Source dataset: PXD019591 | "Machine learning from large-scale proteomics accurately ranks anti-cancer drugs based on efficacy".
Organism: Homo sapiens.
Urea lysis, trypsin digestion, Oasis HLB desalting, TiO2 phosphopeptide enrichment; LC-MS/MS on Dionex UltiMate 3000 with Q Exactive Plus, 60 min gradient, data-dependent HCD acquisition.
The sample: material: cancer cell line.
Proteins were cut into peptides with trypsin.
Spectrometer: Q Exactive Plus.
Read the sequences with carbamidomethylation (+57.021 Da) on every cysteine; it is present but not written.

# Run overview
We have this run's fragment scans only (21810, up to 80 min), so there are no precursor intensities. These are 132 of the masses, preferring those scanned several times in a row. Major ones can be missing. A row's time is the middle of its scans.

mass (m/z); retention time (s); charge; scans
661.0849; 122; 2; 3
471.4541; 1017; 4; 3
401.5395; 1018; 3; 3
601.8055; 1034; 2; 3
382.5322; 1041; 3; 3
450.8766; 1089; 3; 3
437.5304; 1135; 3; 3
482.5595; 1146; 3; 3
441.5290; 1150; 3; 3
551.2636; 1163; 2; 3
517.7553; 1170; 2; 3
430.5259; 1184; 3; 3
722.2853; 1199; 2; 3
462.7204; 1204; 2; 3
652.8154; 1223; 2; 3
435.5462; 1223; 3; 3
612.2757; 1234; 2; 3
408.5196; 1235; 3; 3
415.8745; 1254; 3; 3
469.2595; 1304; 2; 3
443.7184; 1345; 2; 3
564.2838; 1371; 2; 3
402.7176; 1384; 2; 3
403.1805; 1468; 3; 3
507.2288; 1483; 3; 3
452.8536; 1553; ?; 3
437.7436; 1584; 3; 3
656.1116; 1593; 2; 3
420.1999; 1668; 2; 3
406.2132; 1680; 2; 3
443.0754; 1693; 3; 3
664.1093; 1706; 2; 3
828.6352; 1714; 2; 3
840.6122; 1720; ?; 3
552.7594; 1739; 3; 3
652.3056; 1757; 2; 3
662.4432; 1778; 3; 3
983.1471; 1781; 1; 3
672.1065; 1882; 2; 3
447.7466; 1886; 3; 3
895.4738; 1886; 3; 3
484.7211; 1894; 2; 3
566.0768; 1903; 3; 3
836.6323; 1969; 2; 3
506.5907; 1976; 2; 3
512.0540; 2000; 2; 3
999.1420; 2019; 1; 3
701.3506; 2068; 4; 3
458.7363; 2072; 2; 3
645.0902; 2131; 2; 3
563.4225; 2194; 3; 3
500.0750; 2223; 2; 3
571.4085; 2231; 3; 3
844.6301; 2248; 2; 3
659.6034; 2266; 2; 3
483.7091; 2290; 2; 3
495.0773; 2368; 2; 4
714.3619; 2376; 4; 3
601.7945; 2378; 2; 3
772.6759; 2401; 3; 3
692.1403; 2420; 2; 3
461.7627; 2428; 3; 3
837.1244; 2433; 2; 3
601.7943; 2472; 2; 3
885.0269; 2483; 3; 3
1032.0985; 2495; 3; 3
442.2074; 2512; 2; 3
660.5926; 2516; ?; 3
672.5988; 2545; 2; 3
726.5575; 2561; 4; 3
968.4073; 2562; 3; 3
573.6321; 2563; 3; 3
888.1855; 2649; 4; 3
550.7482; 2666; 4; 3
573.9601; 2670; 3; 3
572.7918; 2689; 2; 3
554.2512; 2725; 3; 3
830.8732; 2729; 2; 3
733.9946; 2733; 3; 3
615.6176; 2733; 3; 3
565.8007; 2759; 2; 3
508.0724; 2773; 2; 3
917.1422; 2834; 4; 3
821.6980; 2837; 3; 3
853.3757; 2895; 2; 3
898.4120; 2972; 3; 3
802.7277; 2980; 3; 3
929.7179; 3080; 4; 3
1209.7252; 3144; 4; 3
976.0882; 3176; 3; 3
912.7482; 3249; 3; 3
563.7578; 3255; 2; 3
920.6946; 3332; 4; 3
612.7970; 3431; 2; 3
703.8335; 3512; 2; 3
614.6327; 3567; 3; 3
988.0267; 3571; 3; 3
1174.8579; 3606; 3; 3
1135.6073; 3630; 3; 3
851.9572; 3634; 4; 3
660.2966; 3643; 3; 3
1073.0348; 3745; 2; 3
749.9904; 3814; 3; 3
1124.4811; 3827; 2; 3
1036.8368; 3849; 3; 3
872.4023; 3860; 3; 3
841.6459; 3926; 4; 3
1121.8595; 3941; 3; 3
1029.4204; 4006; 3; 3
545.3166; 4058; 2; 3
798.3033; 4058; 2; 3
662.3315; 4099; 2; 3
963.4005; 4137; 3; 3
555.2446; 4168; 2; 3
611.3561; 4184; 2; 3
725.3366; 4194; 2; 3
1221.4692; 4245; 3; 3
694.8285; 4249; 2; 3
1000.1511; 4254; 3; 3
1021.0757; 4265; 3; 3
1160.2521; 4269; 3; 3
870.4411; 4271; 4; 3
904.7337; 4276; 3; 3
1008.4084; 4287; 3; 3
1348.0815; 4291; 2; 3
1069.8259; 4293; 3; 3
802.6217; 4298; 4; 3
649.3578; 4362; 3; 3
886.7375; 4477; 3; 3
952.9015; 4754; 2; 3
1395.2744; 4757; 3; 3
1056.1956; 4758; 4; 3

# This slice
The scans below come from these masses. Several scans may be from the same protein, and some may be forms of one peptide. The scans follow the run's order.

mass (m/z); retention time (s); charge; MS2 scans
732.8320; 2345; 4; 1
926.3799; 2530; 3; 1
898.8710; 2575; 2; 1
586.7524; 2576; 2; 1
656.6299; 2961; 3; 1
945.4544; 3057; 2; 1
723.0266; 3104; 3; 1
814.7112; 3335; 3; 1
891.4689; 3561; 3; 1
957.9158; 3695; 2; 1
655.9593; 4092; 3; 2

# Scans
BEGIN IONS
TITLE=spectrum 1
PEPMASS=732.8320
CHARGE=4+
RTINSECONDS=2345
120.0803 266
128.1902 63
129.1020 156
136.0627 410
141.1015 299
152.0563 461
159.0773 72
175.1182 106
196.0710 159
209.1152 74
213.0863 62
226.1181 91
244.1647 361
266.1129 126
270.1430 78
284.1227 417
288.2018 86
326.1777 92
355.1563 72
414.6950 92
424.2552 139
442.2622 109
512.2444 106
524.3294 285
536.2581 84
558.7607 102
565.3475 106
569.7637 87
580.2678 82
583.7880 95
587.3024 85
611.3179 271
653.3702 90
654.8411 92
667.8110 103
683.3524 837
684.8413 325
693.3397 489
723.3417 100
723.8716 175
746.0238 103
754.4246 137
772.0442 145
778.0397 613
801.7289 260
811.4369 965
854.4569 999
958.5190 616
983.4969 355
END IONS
Matched peaks: y(1) +R 175.1182, y(2) +L 288.2018, y(4) +HV 524.3294, y(5) +E 653.3702, y(6) +T 754.4246, y(7) +G 811.4369, y(8) +F 958.5190, y(10)++ +SQ 587.3024, y(12)++ +PD 693.3397, y(20)+++ 778.0397, y(21)+++ +A 801.7289, internal DAP 284.1227, immonium F 120.0803
Sequence: GS(ph)SVDAPPRPCHTTPDSQFGTEHVLR
Est. probability: 0.35
Alternatives: GSS(ph)VDAPPRPCHTTPDSQFGTEHVLR, probability 0.25; GSSVDAPPRPCHTT(ph)PDSQFGTEHVLR, probability 0.20; GSSVDAPPRPCHT(ph)TPDSQFGTEHVLR, probability 0.05
The doubt is over which residue is modified.

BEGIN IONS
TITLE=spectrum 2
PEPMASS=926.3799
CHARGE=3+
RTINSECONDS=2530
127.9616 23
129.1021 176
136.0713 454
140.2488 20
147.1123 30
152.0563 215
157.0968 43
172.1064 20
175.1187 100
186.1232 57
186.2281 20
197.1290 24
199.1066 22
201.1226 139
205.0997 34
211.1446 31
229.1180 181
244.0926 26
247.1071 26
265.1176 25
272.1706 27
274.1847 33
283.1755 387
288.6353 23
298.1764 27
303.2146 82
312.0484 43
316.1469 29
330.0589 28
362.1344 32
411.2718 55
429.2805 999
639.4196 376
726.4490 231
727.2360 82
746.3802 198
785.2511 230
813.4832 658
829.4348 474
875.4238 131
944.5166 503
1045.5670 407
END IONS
Matched peaks: y(1) +K 147.1123, y(4) +PGK 429.2805, y(6) +PL 639.4196, y(7) +S 726.4490, y(8) +S 813.4832, y(9) +M 944.5166, y(10) +T 1045.5670, b(2) +LD 229.1180, b(3) +S 316.1469, b(13)++ 785.2511, y(1)-H2O 129.1021, y(4)-H2O 411.2718, a(2) 201.1226, internal GK 186.1232, internal PL 211.1446, internal EN 244.0926, internal YT-H2O 247.1071, internal YT 265.1176, internal PGK 283.1755, internal SPL 298.1764
Sequence: LDSS(ph)EMDHSENEDYTMSSPLPGKK
Est. probability: 0.40
Alternatives: LDSSEMDHS(ph)ENEDYTMSSPLPGKK, probability 0.40; LDS(ph)SEMDHSENEDYTMSSPLPGKK, probability 0.05
The doubt is over which residue is modified.

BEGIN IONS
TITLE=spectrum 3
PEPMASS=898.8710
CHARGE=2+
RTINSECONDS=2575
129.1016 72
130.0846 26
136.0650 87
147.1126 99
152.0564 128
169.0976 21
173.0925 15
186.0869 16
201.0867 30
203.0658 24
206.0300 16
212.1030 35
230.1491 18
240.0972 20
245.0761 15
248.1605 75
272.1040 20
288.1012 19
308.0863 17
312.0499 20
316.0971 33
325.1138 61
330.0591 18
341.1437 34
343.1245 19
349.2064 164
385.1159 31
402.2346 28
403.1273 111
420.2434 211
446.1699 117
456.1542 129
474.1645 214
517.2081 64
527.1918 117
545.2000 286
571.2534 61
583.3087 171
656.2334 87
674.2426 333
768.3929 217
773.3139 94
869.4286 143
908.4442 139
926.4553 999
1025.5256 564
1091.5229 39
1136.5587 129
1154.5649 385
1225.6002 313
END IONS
Matched peaks: y(1) +K 147.1126, y(2) +T 248.1605, y(3) +T 349.2064, y(4) +A 420.2434, y(5) +Y 583.3087, y(7) +GQ 768.3929, y(8) +T 869.4286, y(9) +G 926.4553, y(10) +V 1025.5256, y(11) +E 1154.5649, y(12) +A 1225.6002, b(2) +DS 203.0658, y(1)-H2O 129.1016, y(1)-NH3 130.0846, y(2)-H2O 230.1491, y(4)-H2O 402.2346, y(9)-H2O 908.4442, y(11)-H2O 1136.5587, b(3)-H2O 316.0971, b(4)-H3PO4 403.1273, b(5)-H3PO4 474.1645, b(6)-H3PO4 545.2000, b(7)-H3PO4 674.2426, b(8)-H3PO4 773.3139, internal AT 173.0925, internal GQ 186.0869, internal AE 201.0867
Sequence: DSMS(ph)AAEVGTGQYATTK
Est. probability: 0.95

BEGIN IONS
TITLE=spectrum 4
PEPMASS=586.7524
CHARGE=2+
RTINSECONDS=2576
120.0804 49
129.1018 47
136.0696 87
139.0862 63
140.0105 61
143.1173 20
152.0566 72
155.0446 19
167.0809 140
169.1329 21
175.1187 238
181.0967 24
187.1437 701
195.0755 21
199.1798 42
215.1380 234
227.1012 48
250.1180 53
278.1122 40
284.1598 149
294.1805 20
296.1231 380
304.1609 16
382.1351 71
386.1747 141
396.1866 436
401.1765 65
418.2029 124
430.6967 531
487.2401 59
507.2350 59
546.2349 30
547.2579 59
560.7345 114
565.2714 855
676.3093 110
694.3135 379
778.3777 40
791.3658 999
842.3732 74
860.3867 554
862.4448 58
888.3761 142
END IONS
Matched peaks: y(1) +R 175.1187, y(2) +E 304.1609, y(3) +N 418.2029, y(4) +F 565.2714, y(5) +E 694.3135, y(6) +P 791.3658, y(6)++ 396.1866, b(2) +TL 215.1380, b(3) +S(ph) 382.1351, y(3)-NH3 401.1765, y(4)-H2O 547.2579, y(5)-H2O 676.3093, y(7)-H3PO4 860.3867, y(7)-H3PO4++ 430.6967, y(8)-H3PO4++ 487.2401, b(3)-H3PO4 284.1598, a(2) 187.1437, internal PE 227.1012, immonium F 120.0804
Sequence: TLS(ph)PEFNER
Est. probability: 0.99

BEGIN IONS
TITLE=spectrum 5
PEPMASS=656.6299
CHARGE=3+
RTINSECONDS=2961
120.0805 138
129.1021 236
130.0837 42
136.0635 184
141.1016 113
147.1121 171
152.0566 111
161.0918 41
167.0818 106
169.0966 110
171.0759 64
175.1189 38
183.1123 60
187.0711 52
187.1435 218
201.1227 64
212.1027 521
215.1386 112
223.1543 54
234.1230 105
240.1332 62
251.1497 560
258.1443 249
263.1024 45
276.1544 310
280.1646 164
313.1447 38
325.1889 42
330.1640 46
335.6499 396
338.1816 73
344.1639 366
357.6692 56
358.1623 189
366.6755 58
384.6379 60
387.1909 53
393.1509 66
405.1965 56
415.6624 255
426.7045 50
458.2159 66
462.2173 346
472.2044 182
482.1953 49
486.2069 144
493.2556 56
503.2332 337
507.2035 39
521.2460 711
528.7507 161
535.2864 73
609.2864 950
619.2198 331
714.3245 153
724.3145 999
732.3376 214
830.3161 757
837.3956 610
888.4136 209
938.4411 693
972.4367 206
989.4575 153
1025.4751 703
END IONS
Matched peaks: y(1) +K 147.1121, y(2) +E 276.1544, y(3) +E 405.1965, y(4) +G 462.2173, y(5) +F 609.2864, y(6) +D 724.3145, y(7) +L 837.3956, y(8) +T 938.4411, y(9) +S 1025.4751, b(2) +LH 251.1497, b(3) +S 338.1816, b(5) +S(ph)N 619.2198, b(7) +PN 830.3161, b(7)++ 415.6624, b(8)++ +L 472.2044, y(1)-H2O 129.1021, y(1)-NH3 130.0837, y(2)-H2O 258.1443, y(3)-H2O 387.1909, b(5)-H3PO4 521.2460, b(7)-H3PO4 732.3376, b(7)-H3PO4++ 366.6755, b(9)-NH3++ 507.2035, a(2) 223.1543, internal LS-H2O 183.1123, internal GE 187.0711, internal TL-CO 187.1435, internal LS 201.1227, internal NP 212.1027, internal TL 215.1386, internal DF 263.1024, internal TLD 330.1640, immonium F 120.0805
Sequence: LHSS(ph)NPNLSTLDFGEEK
Est. probability: 0.90
Alternatives: LHS(ph)SNPNLSTLDFGEEK, probability 0.10
The doubt is over which residue is modified.

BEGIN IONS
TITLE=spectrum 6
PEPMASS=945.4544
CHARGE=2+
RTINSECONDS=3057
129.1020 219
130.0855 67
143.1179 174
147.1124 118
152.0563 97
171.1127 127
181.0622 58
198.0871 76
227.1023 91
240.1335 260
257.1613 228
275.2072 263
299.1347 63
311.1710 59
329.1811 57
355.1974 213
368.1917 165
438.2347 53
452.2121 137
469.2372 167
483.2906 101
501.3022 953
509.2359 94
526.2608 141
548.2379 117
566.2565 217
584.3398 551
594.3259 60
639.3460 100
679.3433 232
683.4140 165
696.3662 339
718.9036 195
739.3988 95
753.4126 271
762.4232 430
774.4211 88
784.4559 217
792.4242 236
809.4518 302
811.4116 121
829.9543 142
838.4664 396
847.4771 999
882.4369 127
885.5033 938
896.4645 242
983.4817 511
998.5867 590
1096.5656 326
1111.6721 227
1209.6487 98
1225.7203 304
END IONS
Matched peaks: y(1) +K 147.1124, y(2) +K 275.2072, y(4) +PE 501.3022, y(7) +TVT(ph) 882.4369, y(8) +T 983.4817, y(9) +I 1096.5656, y(10) +L 1209.6487, b(2) +GI 171.1127, y(1)-H2O 129.1020, y(1)-NH3 130.0855, y(4)-H2O 483.2906, y(5)-H3PO4 584.3398, y(6)-H3PO4 683.4140, y(7)-H3PO4 784.4559, y(8)-H3PO4 885.5033, y(9)-H3PO4 998.5867, y(10)-H3PO4 1111.6721, y(11)-H3PO4 1225.7203, y(14)-H3PO4++ 811.4116, b(3)-H3PO4 240.1335, b(4)-H3PO4 368.1917, b(5)-H3PO4 469.2372, b(7)-H3PO4 696.3662, b(8)-H3PO4 809.4518, a(2) 143.1179, parent-H3PO4++ 896.4645, internal PE 227.1023, internal TNL-H2O 311.1710, internal TNL 329.1811, internal PEK 355.1974
Sequence: GIS(ph)QTNLITTVT(ph)PEKK
Est. probability: 0.80
Alternatives: GISQT(ph)NLITTVT(ph)PEKK, probability 0.20
The doubt is over which residue is modified.

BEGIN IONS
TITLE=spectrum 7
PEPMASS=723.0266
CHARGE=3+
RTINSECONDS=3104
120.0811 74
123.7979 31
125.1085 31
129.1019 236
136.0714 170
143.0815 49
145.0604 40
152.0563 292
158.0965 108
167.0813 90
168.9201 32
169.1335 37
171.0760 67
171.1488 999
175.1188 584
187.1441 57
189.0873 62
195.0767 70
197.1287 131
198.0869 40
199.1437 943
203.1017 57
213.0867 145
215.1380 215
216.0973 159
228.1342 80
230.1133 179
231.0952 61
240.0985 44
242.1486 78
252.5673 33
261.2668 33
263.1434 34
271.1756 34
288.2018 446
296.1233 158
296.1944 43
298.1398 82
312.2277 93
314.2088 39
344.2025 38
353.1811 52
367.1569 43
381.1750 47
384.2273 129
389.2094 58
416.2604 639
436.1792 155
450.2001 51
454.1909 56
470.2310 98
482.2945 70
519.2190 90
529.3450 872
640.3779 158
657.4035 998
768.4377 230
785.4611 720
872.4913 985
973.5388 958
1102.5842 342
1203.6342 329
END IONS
Matched peaks: y(1) +R 175.1188, y(2) +L 288.2018, y(3) +Q 416.2604, y(4) +L 529.3450, y(5) +Q 657.4035, y(6) +Q 785.4611, y(7) +S 872.4913, y(8) +T 973.5388, y(9) +E 1102.5842, y(10) +T 1203.6342, b(2) +VV 199.1437, b(3) +L 312.2277, y(2)-NH3 271.1756, y(5)-NH3 640.3779, y(6)-NH3 768.4377, b(5)-H2O 482.2945, a(2) 171.1488, internal TS-H2O 171.0760, internal LT-CO 187.1441, internal TS 189.0873, internal LT-H2O 197.1287, internal SQ-H2O 198.0869, internal TE-CO 203.1017, internal TE-H2O 213.0867, internal LT 215.1380, internal SQ 216.0973, internal TE 231.0952, internal QL 242.1486, internal VLT-H2O 296.1944, internal PEA 298.1398, internal VLT 314.2088
Sequence: VVLTSS(ph)PEATETSQQLQLR
Est. probability: 0.60
Alternatives: VVLTS(ph)SPEATETSQQLQLR, probability 0.30; VVLT(ph)SSPEATETSQQLQLR, probability 0.10
The doubt is over which residue is modified.

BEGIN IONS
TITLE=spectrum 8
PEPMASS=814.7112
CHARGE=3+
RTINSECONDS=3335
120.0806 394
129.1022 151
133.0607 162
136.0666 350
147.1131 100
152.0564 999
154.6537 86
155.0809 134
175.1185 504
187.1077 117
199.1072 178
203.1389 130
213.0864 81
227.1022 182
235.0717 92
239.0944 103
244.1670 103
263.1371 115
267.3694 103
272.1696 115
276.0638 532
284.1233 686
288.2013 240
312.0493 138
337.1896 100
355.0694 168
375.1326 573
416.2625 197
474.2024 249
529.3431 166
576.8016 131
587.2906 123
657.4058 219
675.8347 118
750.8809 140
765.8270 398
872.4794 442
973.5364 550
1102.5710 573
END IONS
Matched peaks: y(1) +R 175.1185, y(2) +L 288.2013, y(3) +Q 416.2625, y(4) +L 529.3431, y(5) +Q 657.4058, y(7) +SQ 872.4794, y(8) +T 973.5364, y(9) +E 1102.5710, y(13)++ 750.8809, b(2) +DC 276.0638, b(3) +V 375.1326, b(4) +V 474.2024, b(5) +L 587.2906, internal PE-CO 199.1072, internal PE 227.1022
Sequence: DCVVLTSS(ph)PEATETSQQLQLR
Est. probability: 0.75
Alternatives: DCVVLTS(ph)SPEATETSQQLQLR, probability 0.15; DCVVLT(ph)SSPEATETSQQLQLR, probability 0.05
The doubt is over which residue is modified.

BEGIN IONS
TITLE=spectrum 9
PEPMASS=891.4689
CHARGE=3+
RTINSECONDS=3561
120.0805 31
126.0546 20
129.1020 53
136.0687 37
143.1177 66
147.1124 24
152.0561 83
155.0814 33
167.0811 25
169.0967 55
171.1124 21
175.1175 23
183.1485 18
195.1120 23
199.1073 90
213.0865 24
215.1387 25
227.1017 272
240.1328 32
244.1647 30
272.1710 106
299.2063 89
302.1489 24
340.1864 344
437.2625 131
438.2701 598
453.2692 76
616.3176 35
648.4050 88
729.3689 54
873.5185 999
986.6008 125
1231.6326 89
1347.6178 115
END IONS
Matched peaks: y(1) +K 147.1124, y(2) +P 244.1647, y(3)++ +P 171.1124, y(4) +P 438.2701, y(6) +PL 648.4050, y(9) +PGA 873.5185, y(9)++ 437.2625, y(10) +L 986.6008, b(3) +KGI 299.2063, b(13) 1347.6178, y(1)-H2O 129.1020, b(2)-NH3 169.0967, internal PG 155.0814, internal PP 195.1120, internal PE-CO 199.1073, internal PE 227.1017, internal PEL 340.1864, internal PELL 453.2692
Sequence: KGIPLATGDTS(ph)PEPELLPGAPLPPPK
Est. probability: 0.70
Alternatives: KGIPLATGDT(ph)SPEPELLPGAPLPPPK, probability 0.10; KGIPLAT(ph)GDTSPEPELLPGAPLPPPK, probability 0.10
The doubt is over which residue is modified.

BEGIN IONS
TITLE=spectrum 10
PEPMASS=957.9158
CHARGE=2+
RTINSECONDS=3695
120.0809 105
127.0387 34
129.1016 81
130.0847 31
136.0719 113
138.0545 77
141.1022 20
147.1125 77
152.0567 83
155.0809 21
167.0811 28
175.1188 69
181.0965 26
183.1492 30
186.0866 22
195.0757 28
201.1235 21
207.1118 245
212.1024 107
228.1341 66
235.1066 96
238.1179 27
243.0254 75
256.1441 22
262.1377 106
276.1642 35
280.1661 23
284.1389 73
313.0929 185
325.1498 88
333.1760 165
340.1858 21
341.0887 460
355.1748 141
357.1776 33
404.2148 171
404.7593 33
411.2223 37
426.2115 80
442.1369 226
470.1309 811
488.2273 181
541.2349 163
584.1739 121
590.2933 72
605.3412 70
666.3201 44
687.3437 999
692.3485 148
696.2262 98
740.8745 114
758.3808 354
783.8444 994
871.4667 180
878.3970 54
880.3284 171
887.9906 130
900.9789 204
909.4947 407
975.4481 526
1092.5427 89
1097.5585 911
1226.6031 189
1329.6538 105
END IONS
Matched peaks: y(1) +K 147.1125, y(2) +D 262.1377, y(3) +A 333.1760, y(4) +A 404.2148, y(5) +W 590.2933, y(6) +P 687.3437, y(7) +A 758.3808, y(8) +L 871.4667, y(10) +PE 1097.5585, y(11) +E 1226.6031, y(13)++ +PY(ph) 783.8444, b(2) +SF 235.1066, y(1)-H2O 129.1016, y(1)-NH3 130.0847, a(2) 207.1118, internal NP 212.1024, internal PW-CO 256.1441, internal PW 284.1389, internal PY(ph)-CO 313.0929, internal PEL 340.1858, internal PY(ph) 341.0887, internal APW 355.1748, internal PELA 411.2223, internal APWA 426.2115, internal PY(ph)E 470.1309, internal PWAAD 541.2349, internal NPY(ph)E 584.1739, internal PY(ph)EPE 696.2262, immonium F 120.0809
Sequence: SFNPY(ph)EPELAPWAADK
Est. probability: 0.95

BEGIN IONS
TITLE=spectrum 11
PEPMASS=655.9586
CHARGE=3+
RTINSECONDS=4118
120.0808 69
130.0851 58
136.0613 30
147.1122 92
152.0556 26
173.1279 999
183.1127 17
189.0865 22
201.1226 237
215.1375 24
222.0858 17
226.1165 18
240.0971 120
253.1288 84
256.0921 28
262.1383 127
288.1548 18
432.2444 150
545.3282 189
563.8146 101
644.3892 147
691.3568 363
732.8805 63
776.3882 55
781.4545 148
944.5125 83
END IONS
Matched peaks: y(1) +K 147.1122, y(2) +D 262.1383, y(4) +GL 432.2444, y(5) +L 545.3282, y(6) +V 644.3892, y(7) +H 781.4545, y(8) +Y 944.5125, b(2) +SL 201.1226, b(3) +S 288.1548, y(1)-NH3 130.0851, y(10)-H3PO4++ 563.8146, b(2)-H2O 183.1127, a(2) 173.1279, internal ST 189.0865
Sequence: SLSTS(ph)GES(ph)LYHVLGLDK
Est. probability: 0.50
Alternatives: SLST(ph)SGES(ph)LYHVLGLDK, probability 0.30; SLS(ph)TSGES(ph)LYHVLGLDK, probability 0.10
The doubt is over which residue is modified.

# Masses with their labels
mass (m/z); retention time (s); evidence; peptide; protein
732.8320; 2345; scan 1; GS(ph)SVDAPPRPCHTTPDSQFGTEHVLR (site uncertain); ESYT1
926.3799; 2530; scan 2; LDSS(ph)EMDHSENEDYTMSSPLPGKK (site uncertain); PDS5B
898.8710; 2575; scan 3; DSMS(ph)AAEVGTGQYATTK; a variant or close relative of EPB41L3
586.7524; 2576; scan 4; TLS(ph)PEFNER; ESYT1
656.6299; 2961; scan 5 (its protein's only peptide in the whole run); LHSS(ph)NPNLSTLDFGEEK (site uncertain); OSBPL3 (rests on one peptide)
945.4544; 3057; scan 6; GIS(ph)QTNLITTVT(ph)PEKK (site uncertain); EPB41L3
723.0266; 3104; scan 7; VVLTSS(ph)PEATETSQQLQLR (site uncertain); NFATC2IP
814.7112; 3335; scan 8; DCVVLTSS(ph)PEATETSQQLQLR (site uncertain); NFATC2IP
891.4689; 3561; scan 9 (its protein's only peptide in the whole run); KGIPLATGDTS(ph)PEPELLPGAPLPPPK (site uncertain); EIF3G (rests on one peptide)
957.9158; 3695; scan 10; SFNPY(ph)EPELAPWAADK; SYK
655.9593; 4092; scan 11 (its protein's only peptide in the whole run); SLSTS(ph)GES(ph)LYHVLGLDK (site uncertain); DNAJC5 (rests on one peptide)

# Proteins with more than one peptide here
- Scans 1 and 4: 2 peptides of Extended synaptotagmin-1 (ESYT1, Q9BSJ8). These scans cover residues 625-650 and 1032-1040 of its 1104 residues.
- Scans 3 and 6: 2 peptides of Band 4.1-like protein 3 (EPB41L3, Q9Y2J2) or of its close relatives.
- Scans 7 and 8: 2 peptides of NFATC2-interacting protein (NFATC2IP, Q8NCF5). These scans cover residues 331-351 of its 419 residues.